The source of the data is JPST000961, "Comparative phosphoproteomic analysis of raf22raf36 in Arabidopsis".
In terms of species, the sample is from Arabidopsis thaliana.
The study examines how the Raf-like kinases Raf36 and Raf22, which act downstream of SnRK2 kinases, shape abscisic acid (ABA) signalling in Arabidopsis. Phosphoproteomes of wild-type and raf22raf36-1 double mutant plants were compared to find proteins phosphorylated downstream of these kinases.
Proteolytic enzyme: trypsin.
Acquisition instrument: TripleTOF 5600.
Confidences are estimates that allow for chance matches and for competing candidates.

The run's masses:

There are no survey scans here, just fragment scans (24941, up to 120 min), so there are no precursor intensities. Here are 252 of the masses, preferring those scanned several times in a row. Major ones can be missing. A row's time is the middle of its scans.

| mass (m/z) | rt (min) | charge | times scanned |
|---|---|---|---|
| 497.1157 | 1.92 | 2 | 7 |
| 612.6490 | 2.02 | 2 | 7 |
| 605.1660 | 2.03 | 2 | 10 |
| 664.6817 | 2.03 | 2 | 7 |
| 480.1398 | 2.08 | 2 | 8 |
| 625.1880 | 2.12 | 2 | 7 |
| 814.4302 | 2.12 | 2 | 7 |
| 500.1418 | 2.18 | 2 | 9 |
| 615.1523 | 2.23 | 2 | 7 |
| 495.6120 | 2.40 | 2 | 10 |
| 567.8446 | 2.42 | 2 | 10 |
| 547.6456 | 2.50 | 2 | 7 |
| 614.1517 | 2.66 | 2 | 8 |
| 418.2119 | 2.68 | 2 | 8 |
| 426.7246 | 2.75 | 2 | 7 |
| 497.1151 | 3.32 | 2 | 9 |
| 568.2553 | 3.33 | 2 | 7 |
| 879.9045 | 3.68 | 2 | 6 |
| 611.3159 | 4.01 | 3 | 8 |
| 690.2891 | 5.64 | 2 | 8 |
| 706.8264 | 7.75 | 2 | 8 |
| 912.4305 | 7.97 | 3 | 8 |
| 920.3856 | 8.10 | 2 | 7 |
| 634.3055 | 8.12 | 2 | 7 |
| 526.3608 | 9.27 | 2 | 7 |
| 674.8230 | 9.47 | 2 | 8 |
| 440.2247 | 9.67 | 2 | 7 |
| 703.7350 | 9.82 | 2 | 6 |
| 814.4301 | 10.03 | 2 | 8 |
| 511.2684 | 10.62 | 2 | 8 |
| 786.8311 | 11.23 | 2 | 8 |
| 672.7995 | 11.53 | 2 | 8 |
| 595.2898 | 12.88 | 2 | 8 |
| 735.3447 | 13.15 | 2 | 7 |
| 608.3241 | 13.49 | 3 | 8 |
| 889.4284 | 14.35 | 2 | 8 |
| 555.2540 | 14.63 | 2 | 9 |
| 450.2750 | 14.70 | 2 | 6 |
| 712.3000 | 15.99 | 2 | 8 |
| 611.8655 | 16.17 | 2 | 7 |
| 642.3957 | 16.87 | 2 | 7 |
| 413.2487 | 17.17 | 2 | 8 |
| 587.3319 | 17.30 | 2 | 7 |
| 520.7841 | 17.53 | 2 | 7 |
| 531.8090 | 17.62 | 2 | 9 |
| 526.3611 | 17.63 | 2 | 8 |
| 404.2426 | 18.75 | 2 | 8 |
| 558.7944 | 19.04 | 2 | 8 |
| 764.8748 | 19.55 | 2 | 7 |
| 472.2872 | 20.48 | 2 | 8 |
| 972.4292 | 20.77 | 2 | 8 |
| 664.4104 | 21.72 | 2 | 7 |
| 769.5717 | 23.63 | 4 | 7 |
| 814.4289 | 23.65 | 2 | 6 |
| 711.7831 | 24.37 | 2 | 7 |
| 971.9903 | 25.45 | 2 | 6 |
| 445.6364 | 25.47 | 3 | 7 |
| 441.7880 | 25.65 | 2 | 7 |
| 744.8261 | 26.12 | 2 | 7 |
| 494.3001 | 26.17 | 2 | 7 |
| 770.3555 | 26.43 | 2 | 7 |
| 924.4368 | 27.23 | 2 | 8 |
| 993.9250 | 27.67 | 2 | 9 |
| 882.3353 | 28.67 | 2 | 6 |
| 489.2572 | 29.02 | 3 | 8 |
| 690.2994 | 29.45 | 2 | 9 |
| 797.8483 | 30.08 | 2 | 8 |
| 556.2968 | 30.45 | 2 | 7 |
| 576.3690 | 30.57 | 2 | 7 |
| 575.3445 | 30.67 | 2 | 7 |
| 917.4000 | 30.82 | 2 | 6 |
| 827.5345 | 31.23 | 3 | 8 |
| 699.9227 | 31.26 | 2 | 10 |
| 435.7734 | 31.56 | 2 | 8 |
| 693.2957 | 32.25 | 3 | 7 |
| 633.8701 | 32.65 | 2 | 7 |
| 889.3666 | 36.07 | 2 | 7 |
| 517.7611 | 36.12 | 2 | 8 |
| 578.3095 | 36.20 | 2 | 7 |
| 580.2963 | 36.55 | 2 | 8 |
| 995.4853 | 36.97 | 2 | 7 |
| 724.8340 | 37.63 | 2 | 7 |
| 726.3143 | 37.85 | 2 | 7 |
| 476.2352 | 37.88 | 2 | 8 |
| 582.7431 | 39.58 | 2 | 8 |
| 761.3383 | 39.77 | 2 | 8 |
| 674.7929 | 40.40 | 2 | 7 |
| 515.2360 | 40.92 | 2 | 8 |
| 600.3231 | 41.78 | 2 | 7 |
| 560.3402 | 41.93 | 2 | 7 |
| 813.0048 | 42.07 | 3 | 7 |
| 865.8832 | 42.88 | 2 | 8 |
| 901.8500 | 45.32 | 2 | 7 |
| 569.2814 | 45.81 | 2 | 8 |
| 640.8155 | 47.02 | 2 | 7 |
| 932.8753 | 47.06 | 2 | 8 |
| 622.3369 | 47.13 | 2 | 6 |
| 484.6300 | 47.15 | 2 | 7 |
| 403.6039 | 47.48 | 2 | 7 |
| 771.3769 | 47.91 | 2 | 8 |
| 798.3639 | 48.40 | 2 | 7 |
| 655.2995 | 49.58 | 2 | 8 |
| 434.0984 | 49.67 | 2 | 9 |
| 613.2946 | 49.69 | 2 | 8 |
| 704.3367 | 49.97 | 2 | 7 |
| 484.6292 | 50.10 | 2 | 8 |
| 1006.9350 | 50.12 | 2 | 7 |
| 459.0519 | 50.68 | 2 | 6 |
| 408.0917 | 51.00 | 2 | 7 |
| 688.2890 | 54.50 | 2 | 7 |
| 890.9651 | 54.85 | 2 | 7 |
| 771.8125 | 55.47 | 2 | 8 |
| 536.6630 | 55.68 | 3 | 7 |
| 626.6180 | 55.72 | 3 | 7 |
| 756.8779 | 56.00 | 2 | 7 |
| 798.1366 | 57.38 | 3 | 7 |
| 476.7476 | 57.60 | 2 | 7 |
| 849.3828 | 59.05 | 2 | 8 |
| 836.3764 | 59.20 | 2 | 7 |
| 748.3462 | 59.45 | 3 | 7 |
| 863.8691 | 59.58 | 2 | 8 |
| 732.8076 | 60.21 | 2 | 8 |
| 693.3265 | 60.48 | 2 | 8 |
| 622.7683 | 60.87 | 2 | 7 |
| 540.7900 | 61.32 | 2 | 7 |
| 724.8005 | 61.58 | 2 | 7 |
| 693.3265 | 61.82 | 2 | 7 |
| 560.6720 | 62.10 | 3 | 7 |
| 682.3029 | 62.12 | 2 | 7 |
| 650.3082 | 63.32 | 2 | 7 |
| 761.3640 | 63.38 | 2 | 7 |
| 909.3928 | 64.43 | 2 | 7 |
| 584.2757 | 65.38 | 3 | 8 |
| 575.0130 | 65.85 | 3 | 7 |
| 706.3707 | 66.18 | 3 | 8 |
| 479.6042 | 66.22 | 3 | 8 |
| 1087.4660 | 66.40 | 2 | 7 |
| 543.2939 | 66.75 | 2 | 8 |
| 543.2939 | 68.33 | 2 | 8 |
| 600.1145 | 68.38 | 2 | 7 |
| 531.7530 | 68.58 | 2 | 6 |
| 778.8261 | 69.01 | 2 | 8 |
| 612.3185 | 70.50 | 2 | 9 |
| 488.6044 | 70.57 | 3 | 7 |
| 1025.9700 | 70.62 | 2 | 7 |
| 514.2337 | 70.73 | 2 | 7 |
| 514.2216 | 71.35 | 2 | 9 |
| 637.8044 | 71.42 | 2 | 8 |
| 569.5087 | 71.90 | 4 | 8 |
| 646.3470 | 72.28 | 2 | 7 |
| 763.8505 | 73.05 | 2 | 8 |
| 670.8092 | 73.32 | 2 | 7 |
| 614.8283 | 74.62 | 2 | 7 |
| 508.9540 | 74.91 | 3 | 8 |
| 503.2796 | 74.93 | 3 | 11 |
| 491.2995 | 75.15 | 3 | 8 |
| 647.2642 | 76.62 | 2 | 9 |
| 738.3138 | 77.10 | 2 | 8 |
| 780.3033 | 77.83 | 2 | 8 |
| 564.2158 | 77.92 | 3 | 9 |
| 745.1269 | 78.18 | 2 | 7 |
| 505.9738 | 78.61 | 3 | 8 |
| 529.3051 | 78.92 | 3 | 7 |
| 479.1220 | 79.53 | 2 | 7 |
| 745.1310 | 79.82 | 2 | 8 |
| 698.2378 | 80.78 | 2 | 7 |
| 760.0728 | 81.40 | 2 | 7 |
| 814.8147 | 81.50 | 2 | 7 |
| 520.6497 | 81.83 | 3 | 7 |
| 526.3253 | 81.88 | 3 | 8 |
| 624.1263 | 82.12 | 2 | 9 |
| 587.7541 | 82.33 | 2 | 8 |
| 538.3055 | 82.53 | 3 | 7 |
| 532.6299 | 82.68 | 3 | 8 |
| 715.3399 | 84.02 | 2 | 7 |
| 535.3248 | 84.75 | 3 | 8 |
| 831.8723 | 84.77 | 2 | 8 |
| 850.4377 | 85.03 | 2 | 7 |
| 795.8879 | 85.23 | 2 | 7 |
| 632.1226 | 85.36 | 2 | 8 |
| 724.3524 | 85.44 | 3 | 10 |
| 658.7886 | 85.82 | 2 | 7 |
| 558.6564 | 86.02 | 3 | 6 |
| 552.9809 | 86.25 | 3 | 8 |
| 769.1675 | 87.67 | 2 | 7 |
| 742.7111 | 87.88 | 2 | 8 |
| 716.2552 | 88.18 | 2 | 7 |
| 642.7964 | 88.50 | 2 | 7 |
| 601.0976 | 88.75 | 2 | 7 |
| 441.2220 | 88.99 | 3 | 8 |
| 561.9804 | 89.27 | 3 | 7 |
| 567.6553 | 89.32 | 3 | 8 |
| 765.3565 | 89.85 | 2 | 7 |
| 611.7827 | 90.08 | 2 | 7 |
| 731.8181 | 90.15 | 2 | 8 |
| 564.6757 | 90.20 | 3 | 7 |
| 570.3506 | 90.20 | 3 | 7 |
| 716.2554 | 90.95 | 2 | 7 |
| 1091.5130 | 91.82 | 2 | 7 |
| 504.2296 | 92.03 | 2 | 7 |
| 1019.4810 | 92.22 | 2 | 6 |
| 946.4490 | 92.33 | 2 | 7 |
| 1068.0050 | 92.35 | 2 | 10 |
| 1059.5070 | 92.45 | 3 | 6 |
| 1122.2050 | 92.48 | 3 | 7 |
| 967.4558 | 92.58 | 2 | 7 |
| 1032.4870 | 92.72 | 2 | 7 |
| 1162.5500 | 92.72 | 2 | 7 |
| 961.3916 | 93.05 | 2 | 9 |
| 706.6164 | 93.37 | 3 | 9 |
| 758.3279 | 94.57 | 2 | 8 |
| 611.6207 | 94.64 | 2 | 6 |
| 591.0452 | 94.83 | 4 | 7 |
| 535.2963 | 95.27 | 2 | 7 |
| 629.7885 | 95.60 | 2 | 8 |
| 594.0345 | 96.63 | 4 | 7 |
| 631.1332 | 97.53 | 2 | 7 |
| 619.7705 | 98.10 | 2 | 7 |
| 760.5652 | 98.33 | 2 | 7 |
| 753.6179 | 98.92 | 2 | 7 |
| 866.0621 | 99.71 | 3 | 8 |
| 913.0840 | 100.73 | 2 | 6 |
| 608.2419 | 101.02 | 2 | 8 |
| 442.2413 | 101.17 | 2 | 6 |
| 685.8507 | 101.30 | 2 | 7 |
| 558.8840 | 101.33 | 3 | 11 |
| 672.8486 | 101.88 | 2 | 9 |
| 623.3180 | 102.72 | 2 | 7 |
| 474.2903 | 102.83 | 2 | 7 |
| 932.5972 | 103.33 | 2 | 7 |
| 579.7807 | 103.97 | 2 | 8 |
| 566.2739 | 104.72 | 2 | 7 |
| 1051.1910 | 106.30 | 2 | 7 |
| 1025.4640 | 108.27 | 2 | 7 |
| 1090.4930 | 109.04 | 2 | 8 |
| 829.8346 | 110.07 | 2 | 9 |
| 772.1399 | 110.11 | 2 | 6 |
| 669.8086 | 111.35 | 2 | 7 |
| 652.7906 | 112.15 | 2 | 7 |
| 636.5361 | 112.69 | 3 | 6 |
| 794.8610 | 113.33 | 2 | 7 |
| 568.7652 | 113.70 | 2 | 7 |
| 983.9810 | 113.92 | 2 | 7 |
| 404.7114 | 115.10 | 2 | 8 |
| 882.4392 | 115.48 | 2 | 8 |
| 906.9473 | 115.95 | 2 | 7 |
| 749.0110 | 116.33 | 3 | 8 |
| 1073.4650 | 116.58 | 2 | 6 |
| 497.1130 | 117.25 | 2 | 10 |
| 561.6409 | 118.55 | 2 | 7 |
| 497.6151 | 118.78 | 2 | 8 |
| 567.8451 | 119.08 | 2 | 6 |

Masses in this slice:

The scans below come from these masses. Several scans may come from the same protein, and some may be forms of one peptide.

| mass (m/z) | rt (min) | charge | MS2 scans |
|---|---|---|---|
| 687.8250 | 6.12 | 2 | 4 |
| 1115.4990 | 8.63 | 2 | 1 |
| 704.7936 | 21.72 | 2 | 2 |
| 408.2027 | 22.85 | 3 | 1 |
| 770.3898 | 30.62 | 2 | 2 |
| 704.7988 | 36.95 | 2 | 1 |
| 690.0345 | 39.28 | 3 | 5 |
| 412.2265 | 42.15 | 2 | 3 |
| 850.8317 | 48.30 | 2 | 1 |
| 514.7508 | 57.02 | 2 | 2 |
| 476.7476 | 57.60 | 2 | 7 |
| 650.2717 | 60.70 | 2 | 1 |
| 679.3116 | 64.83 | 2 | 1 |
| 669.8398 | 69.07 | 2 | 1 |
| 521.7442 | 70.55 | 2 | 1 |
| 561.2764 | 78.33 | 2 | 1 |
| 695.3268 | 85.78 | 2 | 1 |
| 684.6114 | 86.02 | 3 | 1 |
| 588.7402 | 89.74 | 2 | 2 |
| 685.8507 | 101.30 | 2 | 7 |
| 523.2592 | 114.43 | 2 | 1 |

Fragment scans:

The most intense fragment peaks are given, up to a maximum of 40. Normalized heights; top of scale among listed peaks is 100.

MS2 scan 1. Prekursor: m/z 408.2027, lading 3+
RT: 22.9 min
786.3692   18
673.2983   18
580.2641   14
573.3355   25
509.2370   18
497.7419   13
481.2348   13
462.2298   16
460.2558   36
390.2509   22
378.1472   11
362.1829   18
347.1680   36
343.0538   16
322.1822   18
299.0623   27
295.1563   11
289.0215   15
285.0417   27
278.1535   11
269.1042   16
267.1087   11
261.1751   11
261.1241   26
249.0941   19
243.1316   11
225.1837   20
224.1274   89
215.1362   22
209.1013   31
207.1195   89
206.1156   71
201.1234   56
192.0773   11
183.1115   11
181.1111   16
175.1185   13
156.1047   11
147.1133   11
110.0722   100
Candidate: DLAHIEEHMK
Reliability: almost certain, 99%
Peaks accounted for: 110.0722 imm. H | 201.1234 a2 | 261.1241 y2-NH3 | 509.2370 internal-HIEE | 673.2983 y5 | 462.2298 y7^2+ | 497.7419 y8^2+ | 147.1133 y1 | 278.1535 y2

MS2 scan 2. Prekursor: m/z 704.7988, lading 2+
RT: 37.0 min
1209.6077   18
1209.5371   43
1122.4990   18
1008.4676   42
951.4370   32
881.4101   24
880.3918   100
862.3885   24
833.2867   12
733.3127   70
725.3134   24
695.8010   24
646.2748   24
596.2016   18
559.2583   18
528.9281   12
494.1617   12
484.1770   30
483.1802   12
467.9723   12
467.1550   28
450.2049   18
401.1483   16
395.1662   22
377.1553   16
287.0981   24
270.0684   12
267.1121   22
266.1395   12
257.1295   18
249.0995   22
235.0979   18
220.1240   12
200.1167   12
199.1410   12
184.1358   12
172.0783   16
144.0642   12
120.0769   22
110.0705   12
Candidate: NGDNGAFSSFQQH
Reliability: almost certain, 99%
Peaks accounted for: 880.3918 y7 | 733.3127 y6 | 1008.4676 y9 | 951.4370 y8 | 287.0981 b3 | 695.8010 p-H2O^2+ | 862.3885 y7-H2O | 267.1121 y2-NH3 | 395.1662 y3-NH3 | 559.2583 y4 | 1122.4990 y10 | 401.1483 b4 | 270.0684 b3-NH3 | 110.0705 imm. H

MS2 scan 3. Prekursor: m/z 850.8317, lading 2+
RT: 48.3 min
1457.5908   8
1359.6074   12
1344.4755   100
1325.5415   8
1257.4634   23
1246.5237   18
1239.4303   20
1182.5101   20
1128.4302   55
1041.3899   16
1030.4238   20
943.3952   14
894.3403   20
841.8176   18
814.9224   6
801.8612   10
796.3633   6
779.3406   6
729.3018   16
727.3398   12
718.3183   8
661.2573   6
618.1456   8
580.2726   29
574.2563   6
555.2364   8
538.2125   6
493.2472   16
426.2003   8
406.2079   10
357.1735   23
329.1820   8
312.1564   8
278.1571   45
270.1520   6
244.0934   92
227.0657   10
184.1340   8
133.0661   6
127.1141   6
Candidate: DQLSESM(ox)S(ph)FSSQMK
Reliability: almost certain, 98%
Peaks accounted for: 1344.4755 y11 | 244.0934 b2 | 1128.4302 y9 | 278.1571 y2 | 580.2726 y5 | 357.1735 b3 | 1257.4634 y10 | 1239.4303 y10-H2O | 894.3403 y7 | 1030.4238 y9-H3PO4 | 1246.5237 y11-H3PO4 | 841.8176 p-H2O^2+ | 729.3018 y12^2+ | 1041.3899 y8 | 493.2472 y4 | 943.3952 y8-H3PO4 | 727.3398 y6 | 1359.6074 y12-H3PO4 | 227.0657 b2-NH3 | 406.2079 y3 | 329.1820 a3 | 426.2003 b4-H2O | 555.2364 b5-H2O | 1325.5415 b12-H3PO4 | 1457.5908 y12 | 796.3633 y7-H3PO4

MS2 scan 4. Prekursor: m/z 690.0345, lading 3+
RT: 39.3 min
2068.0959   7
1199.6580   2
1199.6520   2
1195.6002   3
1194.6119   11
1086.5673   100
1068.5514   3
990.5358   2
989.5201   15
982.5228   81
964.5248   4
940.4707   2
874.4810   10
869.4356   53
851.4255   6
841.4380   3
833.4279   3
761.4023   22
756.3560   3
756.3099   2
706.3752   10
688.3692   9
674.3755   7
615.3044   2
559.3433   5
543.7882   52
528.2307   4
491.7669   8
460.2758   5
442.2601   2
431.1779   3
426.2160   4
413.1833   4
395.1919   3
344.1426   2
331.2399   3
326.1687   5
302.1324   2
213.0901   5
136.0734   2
Candidate: KFETLSYLPDLSDVELAK
Reliability: almost certain, 99%
Peaks accounted for: 1086.5673 y10 | 982.5228 b8 | 869.4356 b7 | 543.7882 y10^2+ | 761.4023 y7 | 989.5201 y9 | 1194.6119 b10 | 874.4810 y8 | 706.3752 b6 | 688.3692 b6-H2O | 491.7669 b8^2+ | 674.3755 y6 | 2068.0959 p | 851.4255 b7-H2O | 559.3433 y5 | 460.2758 y4 | 326.1687 internal-LPD | 426.2160 b7-H2O^2+ | 528.2307 internal-PDLSD | 964.5248 b8-H2O | 1068.5514 y10-H2O | 331.2399 y3 | 431.1779 internal-DLSD | 136.0734 imm. Y | 1199.6520 y11 | 344.1426 internal-DVE | 442.2601 y4-H2O | 302.1324 internal-SDV

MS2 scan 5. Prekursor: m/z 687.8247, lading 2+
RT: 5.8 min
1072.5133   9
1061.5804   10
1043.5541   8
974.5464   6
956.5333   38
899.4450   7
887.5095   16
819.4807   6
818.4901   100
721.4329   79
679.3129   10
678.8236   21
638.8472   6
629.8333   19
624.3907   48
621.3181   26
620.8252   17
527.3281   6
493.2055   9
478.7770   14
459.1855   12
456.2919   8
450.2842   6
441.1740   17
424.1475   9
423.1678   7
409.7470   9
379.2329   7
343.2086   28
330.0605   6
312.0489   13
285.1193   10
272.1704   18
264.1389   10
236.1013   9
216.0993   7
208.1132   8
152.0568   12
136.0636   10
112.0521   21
Candidate: QSSSS(ph)PPPALAPR
Reliability: highly likely, 95%
Peaks accounted for: 818.4901 y8 | 721.4329 y7 | 624.3907 y6 | 343.2086 y3 | 678.8236 p-H2O^2+ | 272.1704 y2 | 887.5095 y9-H3PO4 | 459.1855 b5-H3PO4 | 679.3129 p-NH3^2+ | 285.1193 b3-H2O | 1061.5804 y11-H3PO4 | 409.7470 y8^2+ | 1072.5133 y10 | 456.2919 y4 | 216.0993 b2 | 379.2329 internal-PPAL | 974.5464 y10-H3PO4 | 527.3281 y5

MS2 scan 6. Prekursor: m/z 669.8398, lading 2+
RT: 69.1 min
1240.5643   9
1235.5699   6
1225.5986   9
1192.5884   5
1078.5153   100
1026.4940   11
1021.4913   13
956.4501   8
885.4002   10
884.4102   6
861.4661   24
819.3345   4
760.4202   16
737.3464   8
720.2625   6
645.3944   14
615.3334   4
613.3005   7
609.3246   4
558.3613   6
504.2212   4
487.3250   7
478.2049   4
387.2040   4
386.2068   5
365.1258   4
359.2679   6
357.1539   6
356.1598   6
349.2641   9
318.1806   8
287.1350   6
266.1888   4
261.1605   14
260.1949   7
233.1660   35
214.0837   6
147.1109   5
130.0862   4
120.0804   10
Candidate: LFGC(cam)TDSAQVLK
Reliability: almost certain, 99%
Peaks accounted for: 1078.5153 y10 | 233.1660 a2 | 861.4661 y8 | 760.4202 y7 | 645.3944 y6 | 261.1605 b2 | 1021.4913 y9 | 120.0804 imm. F | 1225.5986 y11 | 318.1806 b3 | 260.1949 y2 | 487.3250 y4 | 613.3005 y11^2+ | 359.2679 y3 | 287.1350 internal-SAQ | 558.3613 y5 | 147.1109 y1 | 386.2068 internal-SAQV | 1192.5884 b11 | 130.0862 y1-NH3 | 365.1258 internal-FGC(cam) | 478.2049 b4

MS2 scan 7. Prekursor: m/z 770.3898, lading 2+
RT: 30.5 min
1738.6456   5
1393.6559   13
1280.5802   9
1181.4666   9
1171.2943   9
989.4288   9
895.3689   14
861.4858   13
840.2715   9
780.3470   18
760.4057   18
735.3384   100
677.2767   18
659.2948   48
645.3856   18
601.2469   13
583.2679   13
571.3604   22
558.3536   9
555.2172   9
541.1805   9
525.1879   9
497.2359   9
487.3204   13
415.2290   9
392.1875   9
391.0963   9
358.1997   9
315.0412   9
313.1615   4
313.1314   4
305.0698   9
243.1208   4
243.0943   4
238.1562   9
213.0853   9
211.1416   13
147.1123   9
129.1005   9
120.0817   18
Against scan 6, the neutral mass is about 201.10 Da heavier. The peaks in common include scan 6's y1, y4, y5, y6 and y7.
Candidate: LPLFGC(triox)TDSAQVLK
Reliability: highly likely, 85%
Peaks accounted for: 120.0817 imm. F | 645.3856 y6 | 760.4057 y7 | 780.3470 b7 | 895.3689 b8 | 487.3204 y4 | 211.1416 b2 | 1393.6559 b13 | 129.1005 y1-H2O | 147.1123 y1 | 415.2290 internal-PLFG | 558.3536 y5 | 1280.5802 b12

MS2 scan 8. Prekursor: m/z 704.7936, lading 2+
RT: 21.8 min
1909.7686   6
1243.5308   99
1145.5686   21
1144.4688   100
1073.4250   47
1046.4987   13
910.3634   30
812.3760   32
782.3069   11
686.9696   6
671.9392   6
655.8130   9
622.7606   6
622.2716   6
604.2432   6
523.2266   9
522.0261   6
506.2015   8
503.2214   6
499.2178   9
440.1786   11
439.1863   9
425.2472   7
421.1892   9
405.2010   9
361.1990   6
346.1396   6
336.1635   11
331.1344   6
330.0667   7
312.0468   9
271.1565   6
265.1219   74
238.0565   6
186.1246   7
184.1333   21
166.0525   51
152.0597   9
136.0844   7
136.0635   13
Candidate: KGS(ph)GLSGDQYAVM(ox)
Reliability: highly likely, 95%
Peaks accounted for: 1144.4688 b11 | 1243.5308 b12 | 265.1219 y2 | 166.0525 y1 | 1073.4250 b10 | 812.3760 b9-H3PO4 | 910.3634 b9 | 1145.5686 b12-H3PO4 | 1046.4987 b11-H3PO4 | 336.1635 y3 | 782.3069 b8 | 499.2178 y4 | 523.2266 b5 | 655.8130 p-H3PO4^2+ | 506.2015 b5-NH3 | 186.1246 b2 | 425.2472 b5-H3PO4 | 622.2716 b12^2+

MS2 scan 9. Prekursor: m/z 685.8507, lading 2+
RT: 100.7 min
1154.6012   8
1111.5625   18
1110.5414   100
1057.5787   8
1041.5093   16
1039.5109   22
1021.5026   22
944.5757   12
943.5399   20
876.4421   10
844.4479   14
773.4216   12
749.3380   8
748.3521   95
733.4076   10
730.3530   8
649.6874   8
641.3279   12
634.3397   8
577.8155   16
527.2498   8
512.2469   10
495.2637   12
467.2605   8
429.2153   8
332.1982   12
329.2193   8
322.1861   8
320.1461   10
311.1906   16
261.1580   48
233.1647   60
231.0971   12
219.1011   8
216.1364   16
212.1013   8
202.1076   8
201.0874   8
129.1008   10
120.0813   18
Candidate: FIAYKPPSFTEA
Reliability: almost certain, 99%
Peaks accounted for: 1110.5414 y10 | 748.3521 y7 | 233.1647 a2 | 261.1580 b2 | 1039.5109 y9 | 1021.5026 y9-H2O | 120.0813 imm. F | 231.0971 internal-TE | 332.1982 b3 | 495.2637 b4 | 641.3279 b11^2+ | 320.1461 y3 | 876.4421 y8 | 730.3530 y7-H2O | 201.0874 y2-H2O | 219.1011 y2 | 429.2153 internal-PPSF

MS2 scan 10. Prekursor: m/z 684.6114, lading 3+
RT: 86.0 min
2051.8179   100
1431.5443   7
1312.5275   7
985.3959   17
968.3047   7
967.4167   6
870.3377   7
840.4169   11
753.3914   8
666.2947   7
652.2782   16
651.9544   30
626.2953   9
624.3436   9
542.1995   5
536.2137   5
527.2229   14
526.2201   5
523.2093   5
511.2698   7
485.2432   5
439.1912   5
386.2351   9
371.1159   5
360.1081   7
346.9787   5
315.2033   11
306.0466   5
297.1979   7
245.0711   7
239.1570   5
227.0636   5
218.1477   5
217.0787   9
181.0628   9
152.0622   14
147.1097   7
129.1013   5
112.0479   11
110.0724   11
Candidate: DEDVRAS(ph)DDESETHAPAK
Reliability: almost certain, 99%
Peaks accounted for: 2051.8179 p | 651.9544 p-H3PO4^3+ | 985.3959 b9-H3PO4 | 315.2033 y3 | 110.0724 imm. H | 840.4169 y8 | 217.0787 a2 | 386.2351 y4 | 624.3436 y6 | 753.3914 y7 | 360.1081 b3 | 1431.5443 b13-H3PO4 | 129.1013 y1-H2O | 218.1477 y2 | 227.0636 b2-H2O | 439.1912 internal-ETHA | 485.2432 y9^2+

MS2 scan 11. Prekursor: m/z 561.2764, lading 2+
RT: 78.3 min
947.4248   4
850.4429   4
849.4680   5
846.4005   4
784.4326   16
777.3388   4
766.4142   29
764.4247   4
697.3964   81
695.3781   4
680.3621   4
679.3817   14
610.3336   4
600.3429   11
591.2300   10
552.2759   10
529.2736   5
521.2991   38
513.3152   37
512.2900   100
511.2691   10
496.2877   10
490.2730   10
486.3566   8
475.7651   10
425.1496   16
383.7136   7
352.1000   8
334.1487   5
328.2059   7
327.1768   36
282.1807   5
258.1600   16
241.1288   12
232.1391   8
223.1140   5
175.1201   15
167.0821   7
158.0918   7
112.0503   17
Candidate: TRS(ph)PSPALGR
Reliability: almost certain, 99%
Peaks accounted for: 512.2900 p-H3PO4^2+ | 697.3964 y7 | 513.3152 y5 | 327.1768 b3-H3PO4 | 766.4142 y8-H3PO4 | 258.1600 b2 | 425.1496 b3 | 175.1201 y1 | 679.3817 y7-H2O | 241.1288 b2-NH3 | 600.3429 y6 | 552.2759 p-H2O^2+ | 496.2877 y5-NH3 | 511.2691 b5-H3PO4 | 591.2300 b5-H2O | 232.1391 y2 | 158.0918 y1-NH3 | 383.7136 y8-H3PO4^2+ | 282.1807 internal-PAL | 849.4680 b9-H3PO4 | 680.3621 y7-NH3 | 777.3388 b7 | 846.4005 y8-H2O | 947.4248 b9

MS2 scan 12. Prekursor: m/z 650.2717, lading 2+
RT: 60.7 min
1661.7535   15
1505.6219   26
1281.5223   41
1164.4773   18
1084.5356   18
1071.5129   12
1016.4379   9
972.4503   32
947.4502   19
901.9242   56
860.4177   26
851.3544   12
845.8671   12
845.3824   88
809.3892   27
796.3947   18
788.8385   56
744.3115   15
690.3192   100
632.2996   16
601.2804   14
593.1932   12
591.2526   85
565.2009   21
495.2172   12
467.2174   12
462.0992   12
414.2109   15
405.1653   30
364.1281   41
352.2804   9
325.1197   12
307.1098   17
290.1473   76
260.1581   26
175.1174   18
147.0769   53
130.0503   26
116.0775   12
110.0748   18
Candidate: QGS(ph)SGIVWDDR
Reliability: highly likely, 95%
Other candidates: QGSS(ph)GIVWDDR (less likely, 5%)
The site of the modification is ambiguous.
Peaks accounted for, assuming the first: 690.3192 y5 | 591.2526 y4 | 290.1473 y2 | 405.1653 y3 | 860.4177 y7 | 947.4502 y8 | 175.1174 y1 | 601.2804 p-H3PO4^2+ | 593.1932 b6-NH3

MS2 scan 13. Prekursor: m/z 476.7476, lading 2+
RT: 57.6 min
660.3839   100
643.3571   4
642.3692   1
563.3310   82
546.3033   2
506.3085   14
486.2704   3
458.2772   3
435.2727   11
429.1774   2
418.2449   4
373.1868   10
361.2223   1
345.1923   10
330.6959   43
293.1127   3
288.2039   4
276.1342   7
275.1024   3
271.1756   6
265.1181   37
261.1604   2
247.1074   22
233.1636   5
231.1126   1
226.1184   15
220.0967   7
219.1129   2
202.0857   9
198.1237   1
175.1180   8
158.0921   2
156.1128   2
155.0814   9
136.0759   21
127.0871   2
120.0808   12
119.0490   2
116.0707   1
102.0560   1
Candidate: EYPGAFIR
Reliability: almost certain, 99%
Peaks accounted for: 660.3839 y6 | 563.3310 y5 | 330.6959 y6^2+ | 265.1181 a2 | 136.0759 imm. Y | 226.1184 internal-PGA | 506.3085 y4 | 120.0808 imm. F | 435.2727 y3 | 373.1868 internal-PGAF | 155.0814 internal-PG | 175.1180 y1 | 276.1342 internal-GAF | 271.1756 y2-NH3 | 233.1636 internal-FI-CO | 418.2449 y3-NH3 | 288.2039 y2 | 643.3571 y6-NH3 | 293.1127 b2 | 275.1024 b2-H2O | 486.2704 internal-PGAFI | 127.0871 internal-PG-CO | 429.1774 b4-H2O | 219.1129 internal-AF | 158.0921 y1-NH3 | 546.3033 y5-NH3 | 261.1604 internal-FI | 102.0560 a1

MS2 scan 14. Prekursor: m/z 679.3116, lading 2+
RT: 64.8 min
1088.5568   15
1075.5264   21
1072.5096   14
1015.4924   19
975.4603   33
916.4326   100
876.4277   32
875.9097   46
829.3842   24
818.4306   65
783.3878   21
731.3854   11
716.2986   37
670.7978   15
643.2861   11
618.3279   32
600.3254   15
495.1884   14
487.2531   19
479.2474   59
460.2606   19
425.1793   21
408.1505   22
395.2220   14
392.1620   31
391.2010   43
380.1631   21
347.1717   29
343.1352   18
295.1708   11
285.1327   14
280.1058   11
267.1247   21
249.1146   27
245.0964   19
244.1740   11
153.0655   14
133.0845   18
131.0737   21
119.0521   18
Candidate: GNNGVSIGTFS(ph)PK
Reliability: highly likely, 95%
Peaks accounted for: 916.4326 y8 | 818.4306 y8-H3PO4 | 716.2986 y6 | 618.3279 y6-H3PO4 | 829.3842 y7 | 425.1793 b5-NH3 | 460.2606 y4-H3PO4 | 1015.4924 y9 | 343.1352 b4 | 670.7978 p-NH3^2+ | 1088.5568 y11-H3PO4 | 1072.5096 y10

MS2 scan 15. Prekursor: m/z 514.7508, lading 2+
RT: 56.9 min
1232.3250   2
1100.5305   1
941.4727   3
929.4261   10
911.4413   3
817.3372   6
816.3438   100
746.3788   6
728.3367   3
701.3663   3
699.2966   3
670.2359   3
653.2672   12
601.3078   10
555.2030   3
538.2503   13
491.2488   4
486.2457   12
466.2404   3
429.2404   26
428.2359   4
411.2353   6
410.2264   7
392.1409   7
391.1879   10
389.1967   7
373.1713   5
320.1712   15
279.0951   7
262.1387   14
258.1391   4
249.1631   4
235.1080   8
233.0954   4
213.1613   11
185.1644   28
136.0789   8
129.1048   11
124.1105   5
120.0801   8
Candidate: VLYDFEDK
Reliability: almost certain, 99%
Peaks accounted for: 816.3438 y6 | 185.1644 a2 | 262.1387 y2 | 538.2503 y4 | 653.2672 y5 | 213.1613 b2 | 929.4261 y7 | 391.1879 y3 | 120.0801 imm. F | 279.0951 internal-YD | 373.1713 y3-H2O | 491.2488 b4

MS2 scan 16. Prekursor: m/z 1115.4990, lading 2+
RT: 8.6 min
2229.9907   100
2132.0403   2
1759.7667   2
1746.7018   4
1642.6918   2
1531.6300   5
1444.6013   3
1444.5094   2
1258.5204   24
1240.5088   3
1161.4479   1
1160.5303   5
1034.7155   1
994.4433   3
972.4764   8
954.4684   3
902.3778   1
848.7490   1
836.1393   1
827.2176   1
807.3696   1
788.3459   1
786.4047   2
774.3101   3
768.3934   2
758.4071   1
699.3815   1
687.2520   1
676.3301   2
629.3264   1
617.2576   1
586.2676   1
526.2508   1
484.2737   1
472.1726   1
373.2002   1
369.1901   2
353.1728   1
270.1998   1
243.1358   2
Candidate: IELQSQSWPMQQSFS(ph)PEK
Reliability: more likely than not, 75%
Other candidates: IELQSQSWPMQQS(ph)FSPEK (less likely, 15%)
The site of the modification is ambiguous.
Peaks accounted for, assuming the first: 2229.9907 p | 1258.5204 y10 | 972.4764 b8 | 1531.6300 y12 | 1160.5303 y10-H3PO4 | 1746.7018 y14 | 774.3101 y6 | 1444.6013 y11 | 954.4684 b8-H2O | 994.4433 y16^2+ | 1240.5088 y10-H2O | 786.4047 b7 | 768.3934 b7-H2O | 1642.6918 y13-NH3 | 243.1358 b2 | 676.3301 y6-H3PO4 | 1161.4479 y9 | 484.2737 b4 | 758.4071 a7 | 902.3778 y7

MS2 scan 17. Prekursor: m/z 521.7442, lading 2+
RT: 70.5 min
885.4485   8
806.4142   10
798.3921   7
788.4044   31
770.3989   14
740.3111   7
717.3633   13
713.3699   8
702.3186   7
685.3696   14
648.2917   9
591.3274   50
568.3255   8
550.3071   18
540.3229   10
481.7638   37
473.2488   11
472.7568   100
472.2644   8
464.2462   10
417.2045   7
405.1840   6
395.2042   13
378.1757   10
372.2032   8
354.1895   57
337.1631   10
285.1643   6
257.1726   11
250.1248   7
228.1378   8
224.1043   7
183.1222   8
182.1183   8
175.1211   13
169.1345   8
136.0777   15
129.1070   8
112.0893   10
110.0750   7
Candidate: RAGS(ph)PVYGR
Reliability: almost certain, 99%
Peaks accounted for: 472.7568 p-H3PO4^2+ | 354.1895 b4-H3PO4 | 591.3274 y5 | 788.4044 y8-H3PO4 | 550.3071 b6-H3PO4 | 136.0777 imm. Y | 770.3989 b8-H3PO4 | 175.1211 y1 | 395.2042 y3 | 717.3633 y7-H3PO4 | 257.1726 a3 | 378.1757 y3-NH3 | 648.2917 b6 | 713.3699 b7-H3PO4 | 740.3111 y6-H2O | 285.1643 b3

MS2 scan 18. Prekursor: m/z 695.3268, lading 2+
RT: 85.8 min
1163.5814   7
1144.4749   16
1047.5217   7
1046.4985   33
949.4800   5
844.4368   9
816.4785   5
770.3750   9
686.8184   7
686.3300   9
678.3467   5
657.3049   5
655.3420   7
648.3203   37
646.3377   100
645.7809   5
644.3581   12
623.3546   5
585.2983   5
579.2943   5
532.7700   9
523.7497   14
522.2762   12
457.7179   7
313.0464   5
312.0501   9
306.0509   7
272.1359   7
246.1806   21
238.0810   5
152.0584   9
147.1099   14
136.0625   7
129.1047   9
Candidate: RDLHGS(ph)PVSDVK
Reliability: almost certain, 99%
Peaks accounted for: 646.3377 p-H3PO4^2+ | 648.3203 b6-H3PO4 | 1046.4985 b10-H3PO4 | 246.1806 y2 | 1144.4749 b10 | 147.1099 y1 | 523.7497 b10-H3PO4^2+ | 522.2762 b4 | 644.3581 y6 | 844.4368 b8-H3PO4 | 272.1359 b2 | 686.8184 p-NH3^2+ | 579.2943 b5

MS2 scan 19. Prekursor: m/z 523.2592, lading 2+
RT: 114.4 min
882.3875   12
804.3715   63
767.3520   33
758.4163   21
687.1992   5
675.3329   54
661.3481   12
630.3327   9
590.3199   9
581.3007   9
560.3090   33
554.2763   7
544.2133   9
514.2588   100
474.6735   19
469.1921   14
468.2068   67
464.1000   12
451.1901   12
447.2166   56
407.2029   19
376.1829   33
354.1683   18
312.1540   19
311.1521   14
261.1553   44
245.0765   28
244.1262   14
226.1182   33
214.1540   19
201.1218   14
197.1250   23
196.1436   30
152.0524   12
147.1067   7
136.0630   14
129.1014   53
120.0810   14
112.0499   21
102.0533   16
Candidate: QLEDIADNK
Reliability: almost certain, 99%
Peaks accounted for: 514.2588 p-H2O^2+ | 468.2068 b4-H2O | 804.3715 y7 | 447.2166 y4 | 675.3329 y6 | 129.1014 y1-H2O | 261.1553 y2 | 376.1829 y3 | 560.3090 y5 | 767.3520 b7-H2O | 245.0765 internal-ED | 214.1540 a2 | 354.1683 b3-NH3 | 244.1262 y2-NH3 | 469.1921 b4-NH3 | 882.3875 b8-NH3 | 581.3007 b5-H2O

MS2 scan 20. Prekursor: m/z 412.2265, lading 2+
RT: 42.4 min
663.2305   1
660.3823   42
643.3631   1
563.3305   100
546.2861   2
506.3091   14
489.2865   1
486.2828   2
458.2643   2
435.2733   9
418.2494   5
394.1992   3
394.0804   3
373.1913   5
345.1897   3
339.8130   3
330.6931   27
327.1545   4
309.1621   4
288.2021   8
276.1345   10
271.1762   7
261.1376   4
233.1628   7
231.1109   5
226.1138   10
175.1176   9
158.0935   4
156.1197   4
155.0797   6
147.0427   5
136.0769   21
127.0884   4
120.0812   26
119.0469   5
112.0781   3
Against scan 13, the neutral mass is about 129.04 Da lighter. Recurring here: scan 13's y1, y2, y3, y4, y5, y6 and y6^2+.
Candidate: YPGAFIR
Reliability: almost certain, 99%
Peaks accounted for: 563.3305 y5 | 660.3823 y6 | 330.6931 y6^2+ | 120.0812 imm. F | 136.0769 imm. Y | 506.3091 y4 | 276.1345 internal-GAF | 175.1176 y1 | 435.2733 y3 | 288.2021 y2 | 271.1762 y2-NH3 | 155.0797 internal-PG | 418.2494 y3-NH3 | 158.0935 y1-NH3 | 489.2865 y4-NH3 | 643.3631 y6-NH3

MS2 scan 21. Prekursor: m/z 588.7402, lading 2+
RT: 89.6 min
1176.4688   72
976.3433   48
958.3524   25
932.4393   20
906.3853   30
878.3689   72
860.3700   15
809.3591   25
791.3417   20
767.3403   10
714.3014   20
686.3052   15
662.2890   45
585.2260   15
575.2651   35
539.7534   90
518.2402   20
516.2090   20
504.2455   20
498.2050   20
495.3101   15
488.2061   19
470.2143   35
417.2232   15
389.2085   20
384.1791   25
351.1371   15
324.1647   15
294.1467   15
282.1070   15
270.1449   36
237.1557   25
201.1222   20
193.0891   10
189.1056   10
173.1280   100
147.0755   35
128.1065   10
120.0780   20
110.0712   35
Candidate: SLS(ph)FSGHSFQ
Reliability: almost certain, 99%
Peaks accounted for: 173.1280 a2 | 539.7534 p-H3PO4^2+ | 1176.4688 p | 878.3689 y8-H3PO4 | 976.3433 y8 | 662.2890 y6 | 270.1449 b3-H3PO4 | 110.0712 imm. H | 147.0755 y1 | 575.2651 y5 | 809.3591 y7 | 958.3524 y8-H2O | 120.0780 imm. F | 201.1222 b2 | 504.2455 b5-H3PO4 | 518.2402 y4 | 791.3417 y7-H2O | 932.4393 b9-H3PO4 | 294.1467 y2

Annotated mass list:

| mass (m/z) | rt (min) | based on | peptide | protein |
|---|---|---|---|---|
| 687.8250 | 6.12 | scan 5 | QSSSS(ph)PPPALAPR | IQD2 |
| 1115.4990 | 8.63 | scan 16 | IELQSQSWPMQQSFS(ph)PEK (site uncertain) | STY46 |
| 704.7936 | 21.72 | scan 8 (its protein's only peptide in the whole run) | KGS(ph)GLSGDQYAVM(ox) | Uncharacterized protein (A0A5S9XD64) (rests on one peptide) |
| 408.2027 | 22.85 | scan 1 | DLAHIEEHMK | GDCST |
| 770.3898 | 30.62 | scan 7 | LPLFGC(triox)TDSAQVLK | RBCS-2B (or a close relative) |
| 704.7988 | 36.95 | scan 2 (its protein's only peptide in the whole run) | NGDNGAFSSFQQH | NUP50A (rests on one peptide) |
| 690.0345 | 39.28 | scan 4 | KFETLSYLPDLSDVELAK | RBCS-2B (or a close relative) |
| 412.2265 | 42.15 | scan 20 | YPGAFIR | RBCS-2B (or a close relative) |
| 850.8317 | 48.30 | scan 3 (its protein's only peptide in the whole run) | DQLSESM(ox)S(ph)FSSQMK | 1,4-alpha-glucan branching enzyme (A0A7G2F5C1) (rests on one peptide) |
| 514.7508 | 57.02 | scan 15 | VLYDFEDK | SHM1 |
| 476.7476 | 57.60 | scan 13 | EYPGAFIR | RBCS-2B (or a close relative) |
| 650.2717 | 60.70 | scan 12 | QGS(ph)SGIVWDDR (site uncertain) | At1g80180 |
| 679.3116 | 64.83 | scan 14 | GNNGVSIGTFS(ph)PK | hypothetical protein (A0A7G2EW72) |
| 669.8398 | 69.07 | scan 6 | LFGC(cam)TDSAQVLK | RBCS-2B (or a close relative) |
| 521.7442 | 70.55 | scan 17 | RAGS(ph)PVYGR | SCD2 |
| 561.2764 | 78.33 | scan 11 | TRS(ph)PSPALGR | SCD2 |
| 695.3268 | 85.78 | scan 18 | RDLHGS(ph)PVSDVK | BUD13 |
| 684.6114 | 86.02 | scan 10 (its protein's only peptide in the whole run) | DEDVRAS(ph)DDESETHAPAK | KIWI (rests on one peptide) |
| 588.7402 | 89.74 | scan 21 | SLS(ph)FSGHSFQ | CBSCBSPB4 |
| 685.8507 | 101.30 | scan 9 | FIAYKPPSFTEA | RBCS-2B (or a close relative) |
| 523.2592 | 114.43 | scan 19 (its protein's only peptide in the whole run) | QLEDIADNK | NAI2 (rests on one peptide) |

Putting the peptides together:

- Scans 4, 6, 7, 9, 13 and 20: 6 peptides of Ribulose bisphosphate carboxylase small subunit 2B, chloroplastic (RBCS-2B, P10797). These scans cover residues 66-83, 127-140, 148-155 and 170-181 of its 181 residues. Each could also come from a close relative.
- Scans 11 and 17: 2 peptides of Coiled-coil domain-containing protein SCD2 (SCD2, Q8RWD5). These scans cover residues 5-13 and 126-135 of its 577 residues.